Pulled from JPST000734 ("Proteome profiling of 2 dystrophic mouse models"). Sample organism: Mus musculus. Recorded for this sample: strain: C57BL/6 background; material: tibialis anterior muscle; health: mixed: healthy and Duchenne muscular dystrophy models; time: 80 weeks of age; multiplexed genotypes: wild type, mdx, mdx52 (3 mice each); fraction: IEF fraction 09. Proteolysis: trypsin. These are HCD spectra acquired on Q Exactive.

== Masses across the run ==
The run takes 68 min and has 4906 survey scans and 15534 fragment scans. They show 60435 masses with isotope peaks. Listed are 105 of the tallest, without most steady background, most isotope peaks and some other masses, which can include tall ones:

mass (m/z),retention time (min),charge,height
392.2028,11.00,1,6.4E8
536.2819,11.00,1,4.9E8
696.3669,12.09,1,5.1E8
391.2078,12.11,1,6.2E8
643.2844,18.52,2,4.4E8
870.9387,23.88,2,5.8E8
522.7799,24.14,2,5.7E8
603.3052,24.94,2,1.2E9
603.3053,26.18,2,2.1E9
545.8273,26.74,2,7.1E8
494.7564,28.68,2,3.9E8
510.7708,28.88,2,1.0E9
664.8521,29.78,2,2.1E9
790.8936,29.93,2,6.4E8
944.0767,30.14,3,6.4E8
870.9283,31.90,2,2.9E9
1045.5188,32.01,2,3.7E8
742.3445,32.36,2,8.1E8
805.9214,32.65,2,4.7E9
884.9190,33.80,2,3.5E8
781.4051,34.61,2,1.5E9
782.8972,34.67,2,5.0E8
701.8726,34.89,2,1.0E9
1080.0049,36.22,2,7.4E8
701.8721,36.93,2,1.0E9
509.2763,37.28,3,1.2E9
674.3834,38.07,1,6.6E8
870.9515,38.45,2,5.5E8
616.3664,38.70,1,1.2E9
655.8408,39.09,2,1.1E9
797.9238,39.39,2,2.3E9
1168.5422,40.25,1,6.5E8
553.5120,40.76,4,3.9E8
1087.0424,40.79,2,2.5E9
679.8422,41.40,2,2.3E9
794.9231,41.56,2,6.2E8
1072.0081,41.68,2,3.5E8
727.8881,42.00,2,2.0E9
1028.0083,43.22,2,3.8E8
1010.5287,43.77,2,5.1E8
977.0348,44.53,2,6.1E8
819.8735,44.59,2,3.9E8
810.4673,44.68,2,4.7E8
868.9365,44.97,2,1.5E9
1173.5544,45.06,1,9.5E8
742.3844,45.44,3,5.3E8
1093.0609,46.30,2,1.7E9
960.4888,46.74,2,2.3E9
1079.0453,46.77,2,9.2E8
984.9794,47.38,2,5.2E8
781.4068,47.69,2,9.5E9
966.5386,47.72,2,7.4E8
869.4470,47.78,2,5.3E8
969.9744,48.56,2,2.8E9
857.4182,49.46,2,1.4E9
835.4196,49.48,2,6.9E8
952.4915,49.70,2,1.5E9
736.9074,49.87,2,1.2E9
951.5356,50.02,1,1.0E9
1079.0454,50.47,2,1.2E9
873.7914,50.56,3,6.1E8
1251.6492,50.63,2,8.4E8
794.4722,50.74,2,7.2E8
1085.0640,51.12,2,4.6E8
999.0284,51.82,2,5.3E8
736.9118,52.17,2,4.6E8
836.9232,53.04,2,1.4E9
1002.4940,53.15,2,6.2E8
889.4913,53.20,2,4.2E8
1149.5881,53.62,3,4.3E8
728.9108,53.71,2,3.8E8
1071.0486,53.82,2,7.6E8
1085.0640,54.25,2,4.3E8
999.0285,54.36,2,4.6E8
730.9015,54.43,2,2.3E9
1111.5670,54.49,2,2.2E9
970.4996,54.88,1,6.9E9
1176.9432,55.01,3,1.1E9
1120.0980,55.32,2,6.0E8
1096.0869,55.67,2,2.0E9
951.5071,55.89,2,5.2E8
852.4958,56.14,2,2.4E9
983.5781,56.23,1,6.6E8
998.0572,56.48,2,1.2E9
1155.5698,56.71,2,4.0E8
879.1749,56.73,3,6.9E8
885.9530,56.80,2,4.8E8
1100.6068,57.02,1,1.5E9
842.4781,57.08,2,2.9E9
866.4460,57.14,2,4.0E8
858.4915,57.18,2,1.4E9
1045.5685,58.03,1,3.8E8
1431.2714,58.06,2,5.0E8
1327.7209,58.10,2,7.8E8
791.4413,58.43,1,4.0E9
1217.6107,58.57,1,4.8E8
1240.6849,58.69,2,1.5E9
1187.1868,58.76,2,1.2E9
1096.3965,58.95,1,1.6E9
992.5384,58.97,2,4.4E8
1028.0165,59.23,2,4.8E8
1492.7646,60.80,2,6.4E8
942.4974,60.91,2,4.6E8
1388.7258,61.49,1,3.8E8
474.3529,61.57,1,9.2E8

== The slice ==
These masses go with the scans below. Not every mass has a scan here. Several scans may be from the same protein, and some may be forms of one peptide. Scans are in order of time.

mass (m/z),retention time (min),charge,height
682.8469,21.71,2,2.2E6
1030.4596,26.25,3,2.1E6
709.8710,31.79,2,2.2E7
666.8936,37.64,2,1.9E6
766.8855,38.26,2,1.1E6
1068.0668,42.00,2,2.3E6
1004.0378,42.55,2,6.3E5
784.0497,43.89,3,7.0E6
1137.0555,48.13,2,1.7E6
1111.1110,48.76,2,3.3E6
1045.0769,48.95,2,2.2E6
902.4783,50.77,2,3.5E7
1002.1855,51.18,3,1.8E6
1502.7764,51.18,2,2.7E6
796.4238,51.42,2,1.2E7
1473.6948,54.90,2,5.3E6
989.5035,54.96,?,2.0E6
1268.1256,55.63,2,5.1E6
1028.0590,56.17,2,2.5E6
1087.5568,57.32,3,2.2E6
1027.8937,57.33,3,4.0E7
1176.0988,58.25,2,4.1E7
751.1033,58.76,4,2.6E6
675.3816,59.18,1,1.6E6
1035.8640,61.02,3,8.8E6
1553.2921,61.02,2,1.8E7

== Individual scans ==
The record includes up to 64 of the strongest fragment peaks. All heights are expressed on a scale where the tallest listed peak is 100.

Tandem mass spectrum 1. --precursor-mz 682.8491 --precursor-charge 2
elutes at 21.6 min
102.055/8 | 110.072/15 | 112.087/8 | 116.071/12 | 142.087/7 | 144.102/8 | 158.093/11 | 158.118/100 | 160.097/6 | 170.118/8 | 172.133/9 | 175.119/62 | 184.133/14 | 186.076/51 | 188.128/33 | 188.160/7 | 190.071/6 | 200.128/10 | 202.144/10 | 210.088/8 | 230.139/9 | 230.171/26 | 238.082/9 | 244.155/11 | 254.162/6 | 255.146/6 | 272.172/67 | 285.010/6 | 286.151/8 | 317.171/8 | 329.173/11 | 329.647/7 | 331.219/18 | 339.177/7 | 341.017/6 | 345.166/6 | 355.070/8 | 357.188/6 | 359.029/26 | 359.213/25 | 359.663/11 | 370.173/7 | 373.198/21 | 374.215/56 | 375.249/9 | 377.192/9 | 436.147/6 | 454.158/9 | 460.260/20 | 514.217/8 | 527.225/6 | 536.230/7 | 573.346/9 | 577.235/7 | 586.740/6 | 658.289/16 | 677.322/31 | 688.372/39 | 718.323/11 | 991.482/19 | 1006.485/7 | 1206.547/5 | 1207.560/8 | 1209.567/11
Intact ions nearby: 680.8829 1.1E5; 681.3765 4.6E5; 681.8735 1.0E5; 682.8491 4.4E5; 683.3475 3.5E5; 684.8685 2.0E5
Peak identities: immonium E at 102.055, immonium R-NH3 at 112.087, y1-NH3 at 158.093, y1 at 175.119, tag ion at 230.171, y2-NH3 at 286.151, a1 at 331.219, y3-NH3 at 357.188, b1 at 359.213, y3 at 374.215, b2 at 460.260, b3 at 573.346, y6 at 677.322, b4 at 688.372, b7 at 991.482, y9 at 1006.485
Call: [TMT6plex]-ETLDTSDAQR - 0.99

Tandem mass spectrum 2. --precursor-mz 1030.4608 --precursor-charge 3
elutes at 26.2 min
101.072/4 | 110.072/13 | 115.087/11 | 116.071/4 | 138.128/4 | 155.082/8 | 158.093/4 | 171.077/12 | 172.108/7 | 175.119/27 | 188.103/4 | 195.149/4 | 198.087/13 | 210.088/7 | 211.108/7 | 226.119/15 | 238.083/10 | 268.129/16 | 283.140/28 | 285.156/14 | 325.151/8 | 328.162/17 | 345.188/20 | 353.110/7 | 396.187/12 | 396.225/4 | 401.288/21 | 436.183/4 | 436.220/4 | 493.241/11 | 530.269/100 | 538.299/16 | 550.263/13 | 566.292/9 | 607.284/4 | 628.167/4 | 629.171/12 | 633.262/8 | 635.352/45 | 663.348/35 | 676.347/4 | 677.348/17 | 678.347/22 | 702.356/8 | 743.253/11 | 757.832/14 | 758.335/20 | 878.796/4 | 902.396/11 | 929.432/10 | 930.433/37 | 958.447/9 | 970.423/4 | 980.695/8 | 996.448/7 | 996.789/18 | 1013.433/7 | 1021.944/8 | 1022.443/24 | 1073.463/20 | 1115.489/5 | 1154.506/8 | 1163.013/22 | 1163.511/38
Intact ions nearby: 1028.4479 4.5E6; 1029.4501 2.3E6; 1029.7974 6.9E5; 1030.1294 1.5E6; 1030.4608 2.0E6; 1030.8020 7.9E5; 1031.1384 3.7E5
Peak identities: nothing assigned
Call: unidentified

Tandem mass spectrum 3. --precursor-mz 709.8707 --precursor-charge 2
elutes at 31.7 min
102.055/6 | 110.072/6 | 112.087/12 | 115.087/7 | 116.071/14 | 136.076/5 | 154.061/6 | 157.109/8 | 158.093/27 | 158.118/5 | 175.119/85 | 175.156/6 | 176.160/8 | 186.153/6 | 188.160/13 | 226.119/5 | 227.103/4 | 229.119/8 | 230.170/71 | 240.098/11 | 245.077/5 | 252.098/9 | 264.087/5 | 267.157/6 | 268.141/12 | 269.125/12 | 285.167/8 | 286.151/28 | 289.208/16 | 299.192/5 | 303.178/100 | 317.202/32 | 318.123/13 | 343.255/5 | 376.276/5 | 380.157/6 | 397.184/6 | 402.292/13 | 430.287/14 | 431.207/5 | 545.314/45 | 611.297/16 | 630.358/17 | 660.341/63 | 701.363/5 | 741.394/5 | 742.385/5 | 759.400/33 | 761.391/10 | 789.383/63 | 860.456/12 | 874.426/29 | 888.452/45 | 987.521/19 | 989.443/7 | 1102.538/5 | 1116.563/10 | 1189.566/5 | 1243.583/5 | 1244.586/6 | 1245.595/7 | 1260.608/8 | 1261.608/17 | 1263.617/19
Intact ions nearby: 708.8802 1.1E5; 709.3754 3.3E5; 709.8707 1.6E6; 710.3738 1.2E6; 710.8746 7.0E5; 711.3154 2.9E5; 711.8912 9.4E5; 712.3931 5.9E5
Peak identities: immonium E at 102.055, immonium R-NH3 at 112.087, y1-H2O at 157.109, y1-NH3 at 158.093, y1 at 175.119, int. ID at 229.119, tag ion at 230.170, int. DE at 245.077, y2-H2O at 285.167, y2-NH3 at 286.151, a1 at 289.208, y2 at 303.178, b1 at 317.202, a2 at 402.292, b2 at 430.287, b3 at 545.314, y5 at 630.358, b4 at 660.341, prec-NH3²⁺ at 701.363, y6-H2O at 741.394, y6 at 759.400, a5 at 761.391, b5 at 789.383, a6 at 860.456, y7 at 874.426, b6 at 888.452, b7 at 987.521, y9 at 1102.538, b8 at 1116.563
Call: [TMT6plex]-SIDDEVVEQR - 0.99

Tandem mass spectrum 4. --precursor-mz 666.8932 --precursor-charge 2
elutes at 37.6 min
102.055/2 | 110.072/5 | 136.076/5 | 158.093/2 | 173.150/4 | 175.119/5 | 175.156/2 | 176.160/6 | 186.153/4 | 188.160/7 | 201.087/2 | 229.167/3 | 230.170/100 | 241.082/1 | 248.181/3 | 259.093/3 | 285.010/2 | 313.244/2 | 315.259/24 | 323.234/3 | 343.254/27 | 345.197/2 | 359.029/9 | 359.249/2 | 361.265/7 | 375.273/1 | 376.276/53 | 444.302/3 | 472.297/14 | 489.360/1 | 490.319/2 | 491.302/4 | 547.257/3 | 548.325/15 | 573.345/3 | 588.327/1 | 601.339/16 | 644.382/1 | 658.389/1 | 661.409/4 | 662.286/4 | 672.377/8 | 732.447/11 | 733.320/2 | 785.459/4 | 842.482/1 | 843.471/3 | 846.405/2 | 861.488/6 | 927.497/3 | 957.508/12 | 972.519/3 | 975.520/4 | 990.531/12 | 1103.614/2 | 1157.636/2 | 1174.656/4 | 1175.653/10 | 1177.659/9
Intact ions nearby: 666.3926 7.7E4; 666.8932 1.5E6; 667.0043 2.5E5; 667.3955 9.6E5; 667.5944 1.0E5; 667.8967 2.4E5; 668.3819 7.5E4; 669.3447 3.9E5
Peak identities: immonium E at 102.055, int. EA at 201.087, tag ion at 230.170, int. EE-H2O at 241.082, int. EE at 259.093, a1 at 315.259, b1 at 343.254, y1-NH3 at 359.249, y1 at 376.276, a2 at 444.302, b2 at 472.297, y2 at 491.302, y3 at 548.325, a3 at 573.345, b3 at 601.339, y4-NH3 at 644.382, y4 at 661.409, b4 at 672.377, y5 at 732.447, b5 at 785.459, b6 at 842.482, y6-H2O at 843.471, y6 at 861.488, b7 at 957.508, y7-H2O at 972.519, y7 at 990.531
Call: [TMT6plex]-IEEALGDK[TMT6plex] - 0.99
Further peaks fit a co-eluting peptide: [TMT6plex]-DSDDALLK[TMT6plex]/2 at m/z 667.88, with y2 at 489.360, b3 at 547.257, b4 at 662.286, b5 at 733.320, b6 at 846.405

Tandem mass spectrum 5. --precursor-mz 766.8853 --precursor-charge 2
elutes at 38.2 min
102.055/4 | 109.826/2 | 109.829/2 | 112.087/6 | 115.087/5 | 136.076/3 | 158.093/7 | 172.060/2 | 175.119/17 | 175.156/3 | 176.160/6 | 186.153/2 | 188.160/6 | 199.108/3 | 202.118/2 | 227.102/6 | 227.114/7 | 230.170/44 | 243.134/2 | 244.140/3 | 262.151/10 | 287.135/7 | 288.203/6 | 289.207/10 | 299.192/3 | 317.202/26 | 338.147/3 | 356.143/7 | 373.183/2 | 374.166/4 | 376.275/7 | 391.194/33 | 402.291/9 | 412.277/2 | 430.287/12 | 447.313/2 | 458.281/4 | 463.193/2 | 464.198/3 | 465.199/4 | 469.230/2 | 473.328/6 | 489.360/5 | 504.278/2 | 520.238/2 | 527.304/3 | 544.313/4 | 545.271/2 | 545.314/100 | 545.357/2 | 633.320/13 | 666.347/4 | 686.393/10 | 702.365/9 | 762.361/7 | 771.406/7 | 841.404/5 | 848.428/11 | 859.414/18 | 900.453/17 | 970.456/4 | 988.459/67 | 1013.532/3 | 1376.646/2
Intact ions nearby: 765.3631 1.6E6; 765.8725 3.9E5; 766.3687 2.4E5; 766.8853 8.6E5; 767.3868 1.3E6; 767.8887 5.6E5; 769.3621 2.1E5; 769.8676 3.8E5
Peak identities: nothing assigned
Call: unknown

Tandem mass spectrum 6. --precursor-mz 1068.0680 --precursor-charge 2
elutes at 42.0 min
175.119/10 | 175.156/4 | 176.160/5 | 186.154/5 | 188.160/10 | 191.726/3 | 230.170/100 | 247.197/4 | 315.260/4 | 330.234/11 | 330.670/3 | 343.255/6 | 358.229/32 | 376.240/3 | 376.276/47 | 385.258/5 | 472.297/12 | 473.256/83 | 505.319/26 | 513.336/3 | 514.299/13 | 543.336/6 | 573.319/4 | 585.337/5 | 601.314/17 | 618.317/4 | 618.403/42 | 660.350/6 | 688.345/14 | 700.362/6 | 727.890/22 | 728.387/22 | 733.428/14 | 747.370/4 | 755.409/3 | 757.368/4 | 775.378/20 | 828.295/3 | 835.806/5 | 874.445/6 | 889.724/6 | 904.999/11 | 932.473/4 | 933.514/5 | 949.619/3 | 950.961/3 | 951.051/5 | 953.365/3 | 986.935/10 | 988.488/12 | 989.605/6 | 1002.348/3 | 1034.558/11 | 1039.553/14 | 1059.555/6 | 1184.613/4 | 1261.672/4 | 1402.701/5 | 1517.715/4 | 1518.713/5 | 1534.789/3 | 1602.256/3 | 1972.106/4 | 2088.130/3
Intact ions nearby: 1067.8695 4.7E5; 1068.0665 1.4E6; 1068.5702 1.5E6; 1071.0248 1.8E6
Peak identities: tag ion at 230.170, a1 at 330.234, b1 at 358.229, y1 at 376.276, b2 at 473.256, y2 at 505.319, a3 at 573.319, b3 at 601.314, y3 at 618.403, a4 at 660.350, b4 at 688.345, y4 at 733.428, b5-H2O at 757.368, b5 at 775.378, b6 at 874.445, y6 at 933.514, b8 at 988.488, y7 at 1034.558, prec-NH3²⁺ at 1059.555, b10-H2O at 1184.613, y10 at 1261.672, b12 at 1402.701, b13 at 1517.715, b13 13C at 1518.713
Call: [TMT6plex]-QDQSSVGGLTAEDIEK[TMT6plex] - 0.99

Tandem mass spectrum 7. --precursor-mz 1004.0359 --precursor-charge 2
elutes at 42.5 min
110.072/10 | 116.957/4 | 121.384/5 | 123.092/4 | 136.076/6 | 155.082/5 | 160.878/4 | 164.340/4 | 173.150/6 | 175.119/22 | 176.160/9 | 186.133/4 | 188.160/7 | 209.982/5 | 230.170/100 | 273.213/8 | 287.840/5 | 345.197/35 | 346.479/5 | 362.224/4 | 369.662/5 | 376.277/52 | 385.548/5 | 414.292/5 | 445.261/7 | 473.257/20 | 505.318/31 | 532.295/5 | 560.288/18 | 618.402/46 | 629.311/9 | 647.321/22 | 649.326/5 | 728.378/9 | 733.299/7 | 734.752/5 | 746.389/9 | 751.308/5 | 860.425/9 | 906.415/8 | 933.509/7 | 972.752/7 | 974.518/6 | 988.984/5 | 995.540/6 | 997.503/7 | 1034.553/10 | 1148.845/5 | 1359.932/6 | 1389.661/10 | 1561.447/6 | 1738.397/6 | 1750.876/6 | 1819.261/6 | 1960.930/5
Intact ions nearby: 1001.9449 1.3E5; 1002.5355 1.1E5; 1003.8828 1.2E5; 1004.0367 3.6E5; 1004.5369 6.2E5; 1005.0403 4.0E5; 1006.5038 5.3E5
Compared with scan 6, this peptide measures about 128.06 Da lighter. Shared peaks include that scan's y1, y2, y3, y6 and y7. Shifted by that mass: that scan's b2 to 345.197 (b1 here), b3 to 473.257 (b2 here), b4 to 560.288 (b3 here), b5 to 647.321 (b4 here), b6 to 746.389 (b5 here).
Peak identities: tag ion at 230.170, b1 at 345.197, y1 at 376.277, a2 at 445.261, b2 at 473.257, y2 at 505.318, a3 at 532.295, b3 at 560.288, y3 at 618.402, b4-H2O at 629.311, b4 at 647.321, b5-H2O at 728.378, b5 at 746.389, b7 at 860.425, y6 at 933.509, y7 at 1034.553, b12 at 1389.661
Call: [TMT6plex]-DQSSVGGLTAEDIEK[TMT6plex] - 0.99

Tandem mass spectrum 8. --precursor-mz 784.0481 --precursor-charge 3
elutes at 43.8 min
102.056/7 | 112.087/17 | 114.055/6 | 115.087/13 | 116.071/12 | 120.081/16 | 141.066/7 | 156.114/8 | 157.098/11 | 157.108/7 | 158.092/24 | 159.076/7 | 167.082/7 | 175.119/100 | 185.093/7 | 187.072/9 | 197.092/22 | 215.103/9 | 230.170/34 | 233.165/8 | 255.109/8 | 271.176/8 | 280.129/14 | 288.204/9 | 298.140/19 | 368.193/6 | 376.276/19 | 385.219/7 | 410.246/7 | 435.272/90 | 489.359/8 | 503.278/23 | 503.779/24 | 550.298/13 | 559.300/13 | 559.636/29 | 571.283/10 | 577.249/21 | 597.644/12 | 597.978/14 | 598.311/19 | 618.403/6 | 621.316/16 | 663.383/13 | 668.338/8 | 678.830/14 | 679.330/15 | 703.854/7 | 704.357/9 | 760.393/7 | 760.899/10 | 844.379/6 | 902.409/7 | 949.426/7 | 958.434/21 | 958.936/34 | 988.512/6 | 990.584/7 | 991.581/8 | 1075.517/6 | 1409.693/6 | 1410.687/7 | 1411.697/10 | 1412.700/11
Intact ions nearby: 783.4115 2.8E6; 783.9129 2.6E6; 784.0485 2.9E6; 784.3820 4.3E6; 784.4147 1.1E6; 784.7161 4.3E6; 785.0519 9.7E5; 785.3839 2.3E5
Peak identities: immonium E at 102.056, immonium R-NH3 at 112.087, b1 at 114.055, immonium F at 120.081, y1-H2O at 157.108, y1-NH3 at 158.092, int. GE-CO at 159.076, y1 at 175.119, int. GE at 187.072, b2-H2O at 197.092, b2 at 215.103, y2-NH3 at 271.176, y2 at 288.204, b3-H2O at 298.140, int. DRL at 385.219, y6²⁺ at 410.246, y3 at 435.272, y8²⁺ at 503.278, y8²⁺ 13C at 503.779, y4 at 550.298, y5 at 663.383, y12²⁺ at 668.338, y13²⁺ at 703.854, y13²⁺ 13C at 704.357, y14²⁺ at 760.393, y14²⁺ 13C at 760.899, b16²⁺ at 844.379, b18-H2O²⁺ at 949.426, b18²⁺ at 958.434, b18²⁺ 13C at 958.936, y8-NH3 at 988.512
Call: [Acetyl]-ATTEDDRLAGSGEGERLDFLR - 0.99

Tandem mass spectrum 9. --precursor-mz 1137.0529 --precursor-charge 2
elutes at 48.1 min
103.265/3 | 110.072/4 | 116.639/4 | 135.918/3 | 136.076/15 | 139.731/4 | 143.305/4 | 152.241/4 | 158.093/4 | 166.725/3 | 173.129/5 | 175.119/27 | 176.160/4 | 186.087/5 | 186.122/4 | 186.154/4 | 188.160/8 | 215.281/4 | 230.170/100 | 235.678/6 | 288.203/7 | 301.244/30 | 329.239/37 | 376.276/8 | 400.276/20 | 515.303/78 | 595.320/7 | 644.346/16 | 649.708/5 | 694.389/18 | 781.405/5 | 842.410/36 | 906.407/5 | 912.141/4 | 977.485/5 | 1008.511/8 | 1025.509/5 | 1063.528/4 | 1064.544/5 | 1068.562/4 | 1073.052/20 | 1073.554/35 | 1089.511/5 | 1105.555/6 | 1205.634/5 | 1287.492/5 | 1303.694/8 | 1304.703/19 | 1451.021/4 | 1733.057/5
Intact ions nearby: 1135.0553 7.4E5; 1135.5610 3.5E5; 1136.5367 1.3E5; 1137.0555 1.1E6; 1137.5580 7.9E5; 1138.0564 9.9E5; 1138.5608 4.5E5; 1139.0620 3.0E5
Peak identities: immonium Y at 136.076, y1-NH3 at 158.093, y1 at 175.119, int. GQ at 186.087, tag ion at 230.170, y2 at 288.203, a1 at 301.244, b1 at 329.239, b2 at 400.276, b3 at 515.303, y5 at 595.320, b4 at 644.346, y6 at 694.389, b6-CH4SO at 842.410, b6 at 906.407, y9 at 1008.511, y12-CH4SO at 1303.694
Call: [TMT6plex]-VADEM[Oxidation]DVM[Oxidation]LGQEVGYSIR - 0.99

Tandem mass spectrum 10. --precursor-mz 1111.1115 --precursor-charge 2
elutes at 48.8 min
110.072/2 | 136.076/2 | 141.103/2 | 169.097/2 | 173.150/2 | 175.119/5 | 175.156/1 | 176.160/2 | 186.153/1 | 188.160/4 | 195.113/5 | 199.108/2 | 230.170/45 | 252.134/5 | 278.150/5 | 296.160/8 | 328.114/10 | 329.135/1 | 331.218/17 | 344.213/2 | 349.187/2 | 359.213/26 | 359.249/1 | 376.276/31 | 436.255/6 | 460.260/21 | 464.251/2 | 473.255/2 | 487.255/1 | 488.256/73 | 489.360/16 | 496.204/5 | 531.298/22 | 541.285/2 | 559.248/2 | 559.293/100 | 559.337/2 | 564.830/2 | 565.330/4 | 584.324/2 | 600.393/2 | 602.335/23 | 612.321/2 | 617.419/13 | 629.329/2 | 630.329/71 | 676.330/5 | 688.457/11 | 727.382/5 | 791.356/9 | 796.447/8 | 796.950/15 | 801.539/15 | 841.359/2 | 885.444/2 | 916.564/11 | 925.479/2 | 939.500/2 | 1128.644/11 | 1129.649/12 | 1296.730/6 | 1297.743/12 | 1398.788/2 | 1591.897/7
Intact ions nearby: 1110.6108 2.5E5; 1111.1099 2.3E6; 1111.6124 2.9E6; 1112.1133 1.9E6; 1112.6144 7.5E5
Peak identities: int. AP-CO at 141.103, int. AP at 169.097, int. PP at 195.113, int. PT at 199.108, tag ion at 230.170, int. PPT-H2O at 278.150, int. PPT at 296.160, int. PDD at 328.114, a1 at 331.218, b1 at 359.213, y1-NH3 at 359.249, y1 at 376.276, a2 at 460.260, int. PPTPA at 464.251, b2 at 488.256, y2 at 489.360, int. PAPDD at 496.204, a3 at 531.298, b3-H2O at 541.285, b3 at 559.293, y8²⁺ at 564.830, y3-NH3 at 600.393, a4 at 602.335, b4-H2O at 612.321, y3 at 617.419, b4 at 630.329, y4 at 688.457, b5 at 727.382, y13²⁺ at 796.447, y13²⁺ 13C at 796.950, y5 at 801.539, y6 at 916.564, b7 at 925.479, y8 at 1128.644, y8 13C at 1129.649, y10 at 1296.730, y13 at 1591.897
Call: [TMT6plex]-EEAAPPTPAPDDLAQLK[TMT6plex] - 0.99

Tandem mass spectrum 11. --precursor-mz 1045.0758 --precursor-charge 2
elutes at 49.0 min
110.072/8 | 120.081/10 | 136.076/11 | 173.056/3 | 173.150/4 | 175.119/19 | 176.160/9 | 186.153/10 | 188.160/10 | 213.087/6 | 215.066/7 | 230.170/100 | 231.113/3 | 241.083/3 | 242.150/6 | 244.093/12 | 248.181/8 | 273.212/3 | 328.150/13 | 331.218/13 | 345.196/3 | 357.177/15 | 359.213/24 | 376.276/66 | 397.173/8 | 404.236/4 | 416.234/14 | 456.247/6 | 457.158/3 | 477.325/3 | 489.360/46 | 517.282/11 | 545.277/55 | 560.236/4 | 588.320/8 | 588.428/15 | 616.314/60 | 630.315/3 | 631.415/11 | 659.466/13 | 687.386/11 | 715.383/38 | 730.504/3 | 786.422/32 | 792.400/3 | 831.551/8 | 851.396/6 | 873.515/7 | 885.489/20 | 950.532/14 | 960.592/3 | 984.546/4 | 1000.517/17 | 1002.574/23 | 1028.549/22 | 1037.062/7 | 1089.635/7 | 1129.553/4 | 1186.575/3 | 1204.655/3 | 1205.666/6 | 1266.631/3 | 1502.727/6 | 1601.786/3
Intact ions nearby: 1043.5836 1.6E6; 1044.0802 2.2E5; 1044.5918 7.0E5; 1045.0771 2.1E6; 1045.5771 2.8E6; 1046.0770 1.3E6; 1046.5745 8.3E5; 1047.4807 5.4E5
Peak identities: tag ion at 230.170, int. AVA at 242.150, a1 at 331.218, int. GEAV at 357.177, b1 at 359.213, y1 at 376.276, b2 at 416.234, y2 at 489.360, a3 at 517.282, b3 at 545.277, a4 at 588.320, y3 at 588.428, b4 at 616.314, y4 at 659.466, a5 at 687.386, b5 at 715.383, y5 at 730.504, b6 at 786.422, y6 at 831.551, b7 at 885.489, y7 at 960.592, b8 at 1000.517, y8 at 1089.635, b9 at 1129.553, y9 at 1204.655
Call: [TMT6plex]-EGEAVAVDEETAAVLK[TMT6plex] - 0.99

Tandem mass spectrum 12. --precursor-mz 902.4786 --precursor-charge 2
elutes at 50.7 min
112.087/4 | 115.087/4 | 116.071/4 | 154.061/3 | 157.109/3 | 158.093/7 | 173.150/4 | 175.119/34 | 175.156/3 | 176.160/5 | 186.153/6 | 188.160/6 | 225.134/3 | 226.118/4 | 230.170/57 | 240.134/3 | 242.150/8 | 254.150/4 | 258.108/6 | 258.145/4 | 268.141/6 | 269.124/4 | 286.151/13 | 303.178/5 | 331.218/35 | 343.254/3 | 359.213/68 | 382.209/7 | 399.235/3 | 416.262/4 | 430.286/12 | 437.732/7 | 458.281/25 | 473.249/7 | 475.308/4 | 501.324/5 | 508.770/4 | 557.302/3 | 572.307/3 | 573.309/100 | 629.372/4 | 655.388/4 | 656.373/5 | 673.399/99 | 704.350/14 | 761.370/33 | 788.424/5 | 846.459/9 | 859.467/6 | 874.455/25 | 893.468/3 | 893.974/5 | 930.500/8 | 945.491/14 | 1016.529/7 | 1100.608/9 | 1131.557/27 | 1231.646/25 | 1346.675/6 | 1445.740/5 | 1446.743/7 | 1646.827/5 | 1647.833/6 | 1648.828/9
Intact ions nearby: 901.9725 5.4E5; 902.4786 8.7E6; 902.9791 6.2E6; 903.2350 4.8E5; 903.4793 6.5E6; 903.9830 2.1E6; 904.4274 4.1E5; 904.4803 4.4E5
Peak identities: immonium R-NH3 at 112.087, y1-H2O at 157.109, y1-NH3 at 158.093, y1 at 175.119, tag ion at 230.170, int. VGT-H2O at 240.134, int. LQ at 242.150, int. AAD at 258.108, int. VGT at 258.145, y2-NH3 at 286.151, y2 at 303.178, a1 at 331.218, b1 at 359.213, y3-NH3 at 399.235, y3 at 416.262, a2 at 430.286, b2 at 458.281, y5-NH3 at 557.302, b3 at 573.309, y6-H2O at 655.388, y6-NH3 at 656.373, y6 at 673.399, b4 at 704.350, b5 at 761.370, y7 at 788.424, a6 at 846.459, y8 at 859.467, b6 at 874.455, prec-H2O²⁺ at 893.468, prec-H2O²⁺ 13C at 893.974, y9 at 930.500, b7 at 945.491, b8 at 1016.529, y11 at 1100.608, b9 at 1131.557, y12 at 1231.646, y13 at 1346.675, y14 at 1445.740, y14 13C at 1446.743
Call: [TMT6plex]-EVDMGLAADVGTLQR - 0.99

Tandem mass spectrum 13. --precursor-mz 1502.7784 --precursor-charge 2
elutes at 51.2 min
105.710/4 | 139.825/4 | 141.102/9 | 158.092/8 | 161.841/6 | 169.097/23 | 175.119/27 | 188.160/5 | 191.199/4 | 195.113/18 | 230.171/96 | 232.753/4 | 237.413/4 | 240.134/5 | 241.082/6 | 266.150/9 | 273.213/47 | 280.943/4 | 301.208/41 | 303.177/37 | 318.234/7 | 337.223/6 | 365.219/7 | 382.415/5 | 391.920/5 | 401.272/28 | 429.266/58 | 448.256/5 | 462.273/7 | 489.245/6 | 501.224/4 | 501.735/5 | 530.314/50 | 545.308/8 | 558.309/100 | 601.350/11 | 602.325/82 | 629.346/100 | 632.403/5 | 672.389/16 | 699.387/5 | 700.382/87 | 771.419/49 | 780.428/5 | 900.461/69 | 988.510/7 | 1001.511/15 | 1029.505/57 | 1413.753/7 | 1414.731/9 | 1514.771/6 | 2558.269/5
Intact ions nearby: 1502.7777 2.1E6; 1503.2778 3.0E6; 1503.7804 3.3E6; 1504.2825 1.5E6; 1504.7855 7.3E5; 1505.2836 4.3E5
Peak identities: int. PA-CO at 141.102, y1-NH3 at 158.092, int. PA at 169.097, y1 at 175.119, int. PP at 195.113, tag ion at 230.171, int. PAA at 240.134, int. PPA at 266.150, a1 at 273.213, b1 at 301.208, y2 at 303.177, int. PPAV at 365.219, a2 at 401.272, b2 at 429.266, int. PPPAV at 462.273, y4 at 489.245, a3 at 530.314, b3 at 558.309, a4 at 601.350, y5 at 602.325, b4 at 629.346, a5 at 672.389, b5 at 700.382, b6 at 771.419, b7 at 900.461, y9 at 988.510, a8 at 1001.511, b8 at 1029.505, y15 at 1514.771, y26-H2O at 2558.269
Call: [TMT6plex]-AQEAAAEEPPPAVTPAASVSALDLGEQR - 0.99

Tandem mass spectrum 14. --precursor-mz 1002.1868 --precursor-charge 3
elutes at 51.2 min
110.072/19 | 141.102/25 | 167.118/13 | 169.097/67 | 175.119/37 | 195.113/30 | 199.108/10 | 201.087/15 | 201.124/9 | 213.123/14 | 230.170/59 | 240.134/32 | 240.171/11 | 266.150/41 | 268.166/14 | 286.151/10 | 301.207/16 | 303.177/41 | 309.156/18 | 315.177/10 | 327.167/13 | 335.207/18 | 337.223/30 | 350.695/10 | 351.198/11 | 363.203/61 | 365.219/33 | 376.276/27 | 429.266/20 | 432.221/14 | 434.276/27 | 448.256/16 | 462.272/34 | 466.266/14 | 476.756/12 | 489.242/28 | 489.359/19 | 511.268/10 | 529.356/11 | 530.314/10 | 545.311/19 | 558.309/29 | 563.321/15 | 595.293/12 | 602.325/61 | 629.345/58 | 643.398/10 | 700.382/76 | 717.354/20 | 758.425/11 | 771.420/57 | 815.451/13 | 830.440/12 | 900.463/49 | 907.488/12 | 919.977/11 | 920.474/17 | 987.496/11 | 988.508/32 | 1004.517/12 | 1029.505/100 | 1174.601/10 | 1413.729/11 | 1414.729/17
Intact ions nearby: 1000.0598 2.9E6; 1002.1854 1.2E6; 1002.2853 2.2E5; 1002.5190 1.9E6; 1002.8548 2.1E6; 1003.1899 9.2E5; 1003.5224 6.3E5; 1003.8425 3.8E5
Same neutral mass as scan 13, in a different charge state and at about the same time. Recurring here: that scan's b6, b7, b8, y1, y2, y4, y5 and y9.
Peak identities: int. PA-CO at 141.102, int. PP-CO at 167.118, int. PA at 169.097, y1 at 175.119, int. PP at 195.113, int. TP at 199.108, int. EA at 201.087, int. VT at 201.124, tag ion at 230.170, int. PAA at 240.134, int. PPA at 266.150, int. PAV at 268.166, y2-NH3 at 286.151, b1 at 301.207, y2 at 303.177, int. PAAS at 327.167, int. PPPA at 363.203, int. PPAV at 365.219, b2 at 429.266, y3 at 432.221, int. PPPAV at 462.272, int. PPAVT at 466.266, y4 at 489.242, a3 at 530.314, b3 at 558.309, int. PPPAVT at 563.321, y5 at 602.325, b4 at 629.345, b5 at 700.382, y6 at 717.354, b6 at 771.420, y7 at 830.440, b7 at 900.463, y9 at 988.508, b8 at 1029.505, y11 at 1174.601, y14 at 1413.729, y14 13C at 1414.729
Call: [TMT6plex]-AQEAAAEEPPPAVTPAASVSALDLGEQR - 0.99

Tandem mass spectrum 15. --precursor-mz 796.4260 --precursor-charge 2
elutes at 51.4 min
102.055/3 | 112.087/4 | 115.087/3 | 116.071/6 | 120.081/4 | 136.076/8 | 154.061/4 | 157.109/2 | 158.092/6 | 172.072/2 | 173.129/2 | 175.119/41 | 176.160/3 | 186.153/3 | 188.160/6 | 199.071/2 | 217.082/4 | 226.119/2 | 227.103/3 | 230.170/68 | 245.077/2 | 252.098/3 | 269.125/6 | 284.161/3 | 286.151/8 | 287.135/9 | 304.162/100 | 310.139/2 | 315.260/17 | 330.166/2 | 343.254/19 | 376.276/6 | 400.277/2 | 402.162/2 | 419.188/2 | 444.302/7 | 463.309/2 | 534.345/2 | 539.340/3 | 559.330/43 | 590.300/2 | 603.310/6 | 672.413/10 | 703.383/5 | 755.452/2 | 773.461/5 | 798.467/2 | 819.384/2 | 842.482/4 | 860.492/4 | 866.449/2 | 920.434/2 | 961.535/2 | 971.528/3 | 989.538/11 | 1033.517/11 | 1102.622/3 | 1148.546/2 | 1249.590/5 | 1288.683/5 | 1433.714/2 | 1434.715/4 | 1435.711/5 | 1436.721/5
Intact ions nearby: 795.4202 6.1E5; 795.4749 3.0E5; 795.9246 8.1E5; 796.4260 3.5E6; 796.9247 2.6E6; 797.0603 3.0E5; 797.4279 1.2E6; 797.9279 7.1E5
Peak identities: immonium E at 102.055, immonium R-NH3 at 112.087, y1-H2O at 157.109, y1-NH3 at 158.092, y1 at 175.119, int. TD-H2O at 199.071, int. TD at 217.082, tag ion at 230.170, int. DE at 245.077, y2-H2O at 286.151, y2-NH3 at 287.135, y2 at 304.162, a1 at 315.260, int. TDL at 330.166, b1 at 343.254, y3-NH3 at 402.162, y3 at 419.188, b2 at 444.302, b3 at 559.330, y5 at 603.310, b4 at 672.413, b5-H2O at 755.452, b5 at 773.461, y7 at 819.384, b6-H2O at 842.482, b6 at 860.492, y8 at 920.434, a7 at 961.535, b7-H2O at 971.528, b7 at 989.538, y9 at 1033.517, b8 at 1102.622, y10 at 1148.546, y11 at 1249.590, b10 at 1288.683
Call: [TMT6plex]-ITDLTSELADER - 0.99

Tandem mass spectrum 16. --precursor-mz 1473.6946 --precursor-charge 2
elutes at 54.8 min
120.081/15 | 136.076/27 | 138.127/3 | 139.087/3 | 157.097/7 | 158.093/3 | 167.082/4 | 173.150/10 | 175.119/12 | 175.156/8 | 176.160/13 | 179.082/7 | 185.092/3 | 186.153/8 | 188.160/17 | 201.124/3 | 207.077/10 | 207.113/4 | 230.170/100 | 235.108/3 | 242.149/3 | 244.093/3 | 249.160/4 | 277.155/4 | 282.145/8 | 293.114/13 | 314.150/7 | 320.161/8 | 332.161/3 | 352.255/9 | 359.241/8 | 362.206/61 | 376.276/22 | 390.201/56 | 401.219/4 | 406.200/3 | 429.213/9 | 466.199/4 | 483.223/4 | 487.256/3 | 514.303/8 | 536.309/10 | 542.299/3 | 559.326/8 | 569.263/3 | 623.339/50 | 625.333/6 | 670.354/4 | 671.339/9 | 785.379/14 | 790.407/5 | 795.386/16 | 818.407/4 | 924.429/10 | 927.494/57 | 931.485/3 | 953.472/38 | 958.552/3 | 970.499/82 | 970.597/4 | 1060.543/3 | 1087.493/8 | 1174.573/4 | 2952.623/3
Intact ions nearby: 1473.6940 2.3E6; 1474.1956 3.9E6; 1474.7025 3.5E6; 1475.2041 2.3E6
Peak identities: immonium F at 120.081, immonium Y at 136.076, tag ion at 230.170, int. PPS at 282.145, int. PSF-H2O at 314.150, int. PSF at 332.161, a1 at 362.206, y1 at 376.276, b1 at 390.201, int. PPSF at 429.213, b2 at 487.256, y2 at 536.309, int. PPSFL at 542.299, y3 at 623.339, int. PPSFLQ at 670.354, b4 at 671.339, a5 at 790.407, y5 at 795.386, b5 at 818.407, y6 at 924.429, b6 at 931.485, y7 at 1087.493, b8 at 1174.573
Call: [TMT6plex]-C[Carbamidomethyl]PPSFLQDIESQEVYEGDSC[Carbamidomethyl]K[TMT6plex] - 0.99

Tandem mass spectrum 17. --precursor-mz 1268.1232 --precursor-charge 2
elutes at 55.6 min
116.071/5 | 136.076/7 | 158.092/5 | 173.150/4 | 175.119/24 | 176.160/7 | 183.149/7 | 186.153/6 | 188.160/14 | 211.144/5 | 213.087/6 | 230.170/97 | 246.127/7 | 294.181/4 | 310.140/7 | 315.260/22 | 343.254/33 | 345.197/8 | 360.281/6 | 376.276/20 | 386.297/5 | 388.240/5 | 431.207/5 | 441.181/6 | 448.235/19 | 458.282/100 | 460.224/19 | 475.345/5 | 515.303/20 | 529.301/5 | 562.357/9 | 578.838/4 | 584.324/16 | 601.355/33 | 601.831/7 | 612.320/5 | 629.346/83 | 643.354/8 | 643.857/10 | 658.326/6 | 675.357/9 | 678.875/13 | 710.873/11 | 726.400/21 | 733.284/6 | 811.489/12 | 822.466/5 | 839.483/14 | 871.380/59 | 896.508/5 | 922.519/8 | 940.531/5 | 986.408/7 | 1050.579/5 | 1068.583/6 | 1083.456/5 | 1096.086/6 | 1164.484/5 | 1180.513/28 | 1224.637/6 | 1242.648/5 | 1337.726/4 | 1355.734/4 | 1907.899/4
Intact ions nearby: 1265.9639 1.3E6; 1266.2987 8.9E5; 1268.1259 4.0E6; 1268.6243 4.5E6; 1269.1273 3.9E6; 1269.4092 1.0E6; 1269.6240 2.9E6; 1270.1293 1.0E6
Peak identities: immonium Y at 136.076, y1-NH3 at 158.092, y1 at 175.119, int. PL-CO at 183.149, int. PL at 211.144, int. PD at 213.087, tag ion at 230.170, int. PPD at 310.140, a1 at 315.260, b1 at 343.254, y3-NH3 at 431.207, int. PPDM at 441.181, y3 at 448.235, b2 at 458.282, b3 at 515.303, a4 at 601.355, b4-NH3 at 612.320, b4 at 629.346, b5 at 726.400, int. PPDMYE at 733.284, a6 at 811.489, b6 at 839.483, y6 at 871.380, b7-H2O at 922.519, b7 at 940.531, y7 at 986.408, b8-H2O at 1050.579, b8 at 1068.583, y8 at 1083.456, y9 at 1180.513, b10-H2O at 1224.637, b10 at 1242.648, b11-H2O at 1337.726, b11 at 1355.734
Call: [TMT6plex]-LDGNPLTQSSLPPDMYEC[Carbamidomethyl]LR - 0.99

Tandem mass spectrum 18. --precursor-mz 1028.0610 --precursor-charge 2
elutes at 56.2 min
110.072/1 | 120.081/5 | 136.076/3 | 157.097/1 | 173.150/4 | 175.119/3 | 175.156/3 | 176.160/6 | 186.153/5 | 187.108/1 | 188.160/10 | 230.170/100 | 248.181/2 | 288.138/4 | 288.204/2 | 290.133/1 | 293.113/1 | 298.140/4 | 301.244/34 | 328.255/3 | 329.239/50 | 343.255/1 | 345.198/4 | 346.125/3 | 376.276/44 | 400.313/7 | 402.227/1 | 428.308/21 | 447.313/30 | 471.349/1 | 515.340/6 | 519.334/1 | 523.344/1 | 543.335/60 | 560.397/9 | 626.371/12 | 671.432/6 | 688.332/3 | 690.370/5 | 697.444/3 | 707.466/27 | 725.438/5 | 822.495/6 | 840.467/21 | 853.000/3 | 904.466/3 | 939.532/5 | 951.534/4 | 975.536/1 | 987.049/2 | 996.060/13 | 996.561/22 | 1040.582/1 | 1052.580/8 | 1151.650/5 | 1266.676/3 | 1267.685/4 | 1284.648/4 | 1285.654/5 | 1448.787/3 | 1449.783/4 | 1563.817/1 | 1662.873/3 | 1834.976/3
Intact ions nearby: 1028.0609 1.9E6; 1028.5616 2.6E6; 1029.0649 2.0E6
Peak identities: immonium F at 120.081, tag ion at 230.170, a1 at 301.244, b1 at 329.239, int. TED at 346.125, y1 at 376.276, a2 at 400.313, b2 at 428.308, y2 at 447.313, a3 at 515.340, b3 at 543.335, y3 at 560.397, b4-CH4SO at 626.371, b4 at 690.370, y4 at 707.466, b5-CH4SO at 725.438, y5 at 822.495, b6-CH4SO at 840.467, b6 at 904.466, b7-CH4SO at 939.532, y6 at 951.534, prec-CH4SO²⁺ at 996.060, prec-CH4SO²⁺ 13C at 996.561, b8-CH4SO at 1040.582, y7 at 1052.580, y8 at 1151.650, y9 at 1266.676, y9 13C at 1267.685, b10-CH4SO at 1284.648, b10-CH4SO 13C at 1285.654, y11-CH4SO at 1448.787, y11-CH4SO 13C at 1449.783, y12-CH4SO at 1563.817, y13-CH4SO at 1662.873
Call: [TMT6plex]-VVDM[Oxidation]VDVTEDFLAK[TMT6plex] - 0.99

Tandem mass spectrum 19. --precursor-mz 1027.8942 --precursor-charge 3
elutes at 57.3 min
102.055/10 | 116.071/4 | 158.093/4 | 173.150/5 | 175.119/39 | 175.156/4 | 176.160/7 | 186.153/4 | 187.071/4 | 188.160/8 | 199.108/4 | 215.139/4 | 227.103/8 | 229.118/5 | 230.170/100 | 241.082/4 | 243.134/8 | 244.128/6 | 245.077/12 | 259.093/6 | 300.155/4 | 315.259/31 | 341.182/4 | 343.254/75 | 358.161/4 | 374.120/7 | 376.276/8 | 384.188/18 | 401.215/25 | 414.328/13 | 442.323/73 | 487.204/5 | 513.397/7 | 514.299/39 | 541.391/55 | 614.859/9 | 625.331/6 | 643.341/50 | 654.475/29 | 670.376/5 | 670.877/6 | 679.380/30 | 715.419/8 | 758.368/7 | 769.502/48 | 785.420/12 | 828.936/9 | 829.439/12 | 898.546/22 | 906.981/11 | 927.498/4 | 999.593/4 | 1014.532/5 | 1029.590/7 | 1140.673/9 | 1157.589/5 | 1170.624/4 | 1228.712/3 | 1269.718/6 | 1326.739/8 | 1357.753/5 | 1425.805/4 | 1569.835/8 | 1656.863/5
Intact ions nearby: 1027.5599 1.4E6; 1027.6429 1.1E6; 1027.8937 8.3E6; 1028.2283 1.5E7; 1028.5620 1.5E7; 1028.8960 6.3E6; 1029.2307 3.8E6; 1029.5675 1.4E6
Peak identities: immonium E at 102.055, y1-NH3 at 158.093, y1 at 175.119, int. EG at 187.071, int. PE-CO at 199.108, int. EL-CO at 215.139, int. PE at 227.103, int. LD at 229.118, tag ion at 230.170, int. EE-H2O at 241.082, int. EL at 243.134, int. GVS at 244.128, int. DE at 245.077, int. EE at 259.093, int. LEG at 300.155, a1 at 315.259, int. GVSP at 341.182, b1 at 343.254, int. LDE at 358.161, int. DEE at 374.120, y3-NH3 at 384.188, y3 at 401.215, a2 at 414.328, b2 at 442.323, int. LDEE at 487.204, a3 at 513.397, y4 at 514.299, b3 at 541.391, y8²⁺ at 614.859, y5-H2O at 625.331, y5 at 643.341, b4 at 654.475, y9-H2O²⁺ at 670.376, y9-H2O²⁺ 13C at 670.877, y9²⁺ at 679.380, int. DELK[TMT6plex] at 715.419, y6 at 758.368, b5 at 769.502, y11²⁺ at 785.420, y12²⁺ at 828.936, y12²⁺ 13C at 829.439, b6 at 898.546, y14²⁺ at 906.981, int. PDELK[TMT6plex]D at 927.498, b8 at 1140.673, y8 at 1228.712, b9 at 1269.718, b10 at 1326.739, y9 at 1357.753, b11 at 1425.805, y11 at 1569.835, y12 at 1656.863
Call: [TMT6plex]-LVVLDEELEGVSPDELK[TMT6plex]DELPER - 0.99

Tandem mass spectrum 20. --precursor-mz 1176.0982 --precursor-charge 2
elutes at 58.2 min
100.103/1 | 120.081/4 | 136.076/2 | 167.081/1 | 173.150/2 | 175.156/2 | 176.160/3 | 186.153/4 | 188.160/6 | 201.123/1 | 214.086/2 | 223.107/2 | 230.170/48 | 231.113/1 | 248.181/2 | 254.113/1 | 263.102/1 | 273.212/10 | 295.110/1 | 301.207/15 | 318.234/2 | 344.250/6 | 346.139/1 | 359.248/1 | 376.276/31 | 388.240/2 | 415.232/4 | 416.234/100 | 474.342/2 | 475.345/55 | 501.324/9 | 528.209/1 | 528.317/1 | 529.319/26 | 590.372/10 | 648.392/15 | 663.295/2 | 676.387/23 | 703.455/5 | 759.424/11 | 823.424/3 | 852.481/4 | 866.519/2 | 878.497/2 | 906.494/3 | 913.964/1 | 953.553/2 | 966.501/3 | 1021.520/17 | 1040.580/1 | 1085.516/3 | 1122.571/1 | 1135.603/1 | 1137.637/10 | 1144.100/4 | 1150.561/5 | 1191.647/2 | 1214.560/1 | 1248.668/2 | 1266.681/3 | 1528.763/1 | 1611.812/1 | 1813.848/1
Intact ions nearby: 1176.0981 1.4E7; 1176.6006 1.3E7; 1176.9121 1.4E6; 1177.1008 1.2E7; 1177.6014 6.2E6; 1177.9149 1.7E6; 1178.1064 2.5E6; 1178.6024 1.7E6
Peak identities: immonium F at 120.081, immonium Y at 136.076, tag ion at 230.170, int. FD at 263.102, a1 at 273.212, int. FM[Oxidation] at 295.110, b1 at 301.207, y1-NH3 at 359.248, y1 at 376.276, a2 at 388.240, b2 at 416.234, y2 at 475.345, a3 at 501.324, b3 at 529.319, y3 at 590.372, a4 at 648.392, int. PSSYLD at 663.295, b4 at 676.387, y4 at 703.455, b5-CH4SO at 759.424, b5 at 823.424, y5 at 866.519, b6-CH4SO at 906.494, y6 at 953.553, b7-CH4SO at 1021.520, y7 at 1040.580, b7 at 1085.516, y8 at 1137.637, prec-CH4SO²⁺ at 1144.100, b8-CH4SO at 1150.561, b8 at 1214.560, y9-H2O at 1248.668, y9 at 1266.681, y11 at 1528.763, y12-CH4SO at 1611.812
Call: [TMT6plex]-ADIFM[Oxidation]FDEPSSYLDVK[TMT6plex] - 0.99

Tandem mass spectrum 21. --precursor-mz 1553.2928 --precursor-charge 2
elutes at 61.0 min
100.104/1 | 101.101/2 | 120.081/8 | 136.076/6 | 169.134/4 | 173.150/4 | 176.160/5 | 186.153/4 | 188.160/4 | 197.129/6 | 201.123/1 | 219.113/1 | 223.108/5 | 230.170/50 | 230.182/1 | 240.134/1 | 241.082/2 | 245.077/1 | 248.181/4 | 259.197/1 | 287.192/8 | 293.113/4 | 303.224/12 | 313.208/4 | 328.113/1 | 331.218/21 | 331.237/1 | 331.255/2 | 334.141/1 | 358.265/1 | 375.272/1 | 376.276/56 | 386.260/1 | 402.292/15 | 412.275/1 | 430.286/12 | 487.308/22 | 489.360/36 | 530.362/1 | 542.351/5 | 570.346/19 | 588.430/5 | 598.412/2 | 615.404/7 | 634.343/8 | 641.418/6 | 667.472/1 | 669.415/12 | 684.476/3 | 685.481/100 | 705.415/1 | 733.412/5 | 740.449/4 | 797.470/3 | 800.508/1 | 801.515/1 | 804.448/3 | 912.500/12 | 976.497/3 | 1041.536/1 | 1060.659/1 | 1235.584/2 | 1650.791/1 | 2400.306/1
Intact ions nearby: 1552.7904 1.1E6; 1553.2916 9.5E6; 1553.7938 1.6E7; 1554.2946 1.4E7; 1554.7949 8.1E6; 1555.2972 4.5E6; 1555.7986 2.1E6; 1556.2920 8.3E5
Peak identities: immonium F at 120.081, immonium Y at 136.076, int. PV-CO at 169.134, int. PV at 197.129, int. FA at 219.113, tag ion at 230.170, int. DE at 245.077, int. YE at 293.113, a1 at 303.224, b1 at 331.218, int. FAD at 334.141, y1-H2O at 358.265, y1 at 376.276, a2 at 402.292, b2-H2O at 412.275, b2 at 430.286, b3 at 487.308, y2 at 489.360, b4-CH4SO at 570.346, y3 at 588.430, b4 at 634.343, y4-H2O at 667.472, b5-CH4SO at 669.415, y4 at 685.481, a5 at 705.415, b5 at 733.412, b6-CH4SO at 740.449, b7-CH4SO at 797.470, y5 at 800.508, b6 at 804.448, b8-CH4SO at 912.500, b8 at 976.497, b9-CH4SO at 1041.536, y7 at 1060.659
Call: [TMT6plex]-TVGM[Oxidation]VAGDEESYEVFADLFDPVIK[TMT6plex] - 0.99

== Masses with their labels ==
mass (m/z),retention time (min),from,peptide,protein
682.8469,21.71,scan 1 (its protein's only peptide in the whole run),[TMT6plex]-ETLDTSDAQR,Tacc2 (rests on one peptide)
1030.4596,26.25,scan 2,unassigned,-
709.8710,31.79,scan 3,[TMT6plex]-SIDDEVVEQR,Prkaa2
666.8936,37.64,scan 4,[TMT6plex]-IEEALGDK[TMT6plex],Eno3
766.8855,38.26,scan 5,unassigned,-
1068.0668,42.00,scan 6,[TMT6plex]-QDQSSVGGLTAEDIEK[TMT6plex],Coq8a
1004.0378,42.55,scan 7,[TMT6plex]-DQSSVGGLTAEDIEK[TMT6plex],Coq8a
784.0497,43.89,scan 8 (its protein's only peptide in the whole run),[Acetyl]-ATTEDDRLAGSGEGERLDFLR,Pggt1b (rests on one peptide)
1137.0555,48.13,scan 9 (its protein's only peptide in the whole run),[TMT6plex]-VADEM[Oxidation]DVM[Oxidation]LGQEVGYSIR,Dhx15 (rests on one peptide)
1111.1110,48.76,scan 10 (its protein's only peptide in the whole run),[TMT6plex]-EEAAPPTPAPDDLAQLK[TMT6plex],Mtdh (rests on one peptide)
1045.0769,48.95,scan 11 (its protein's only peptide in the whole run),[TMT6plex]-EGEAVAVDEETAAVLK[TMT6plex],As3mt (rests on one peptide)
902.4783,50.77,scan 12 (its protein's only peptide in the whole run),[TMT6plex]-EVDMGLAADVGTLQR,Ech1 (rests on one peptide)
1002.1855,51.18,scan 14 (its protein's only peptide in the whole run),[TMT6plex]-AQEAAAEEPPPAVTPAASVSALDLGEQR,Cenpv (rests on one peptide)
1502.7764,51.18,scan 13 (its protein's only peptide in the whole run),[TMT6plex]-AQEAAAEEPPPAVTPAASVSALDLGEQR,Cenpv (rests on one peptide)
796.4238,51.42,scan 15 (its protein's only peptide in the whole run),[TMT6plex]-ITDLTSELADER,Myo18b (rests on one peptide)
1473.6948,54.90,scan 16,[TMT6plex]-C[Carbamidomethyl]PPSFLQDIESQEVYEGDSC[Carbamidomethyl]K[TMT6plex],Ttn
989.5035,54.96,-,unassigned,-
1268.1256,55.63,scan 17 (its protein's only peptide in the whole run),[TMT6plex]-LDGNPLTQSSLPPDMYEC[Carbamidomethyl]LR,Lum (rests on one peptide)
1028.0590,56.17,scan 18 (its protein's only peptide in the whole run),[TMT6plex]-VVDM[Oxidation]VDVTEDFLAK[TMT6plex],Ntmt1 (rests on one peptide)
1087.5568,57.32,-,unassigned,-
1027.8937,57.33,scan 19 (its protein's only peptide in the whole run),[TMT6plex]-LVVLDEELEGVSPDELK[TMT6plex]DELPER,Gmfb (rests on one peptide)
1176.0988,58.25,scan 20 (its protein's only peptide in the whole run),[TMT6plex]-ADIFM[Oxidation]FDEPSSYLDVK[TMT6plex],Abce1 (rests on one peptide)
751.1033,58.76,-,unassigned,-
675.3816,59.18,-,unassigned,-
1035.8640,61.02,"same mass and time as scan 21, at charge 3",[TMT6plex]-TVGM[Oxidation]VAGDEESYEVFADLFDPVIK[TMT6plex],Ckmt2
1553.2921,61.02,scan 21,[TMT6plex]-TVGM[Oxidation]VAGDEESYEVFADLFDPVIK[TMT6plex],Ckmt2

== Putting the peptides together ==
- Scans 6 and 7: 2 peptides of Atypical kinase COQ8A, mitochondrial (Coq8a, Q60936). These scans cover residues 162-177 of its 645 residues.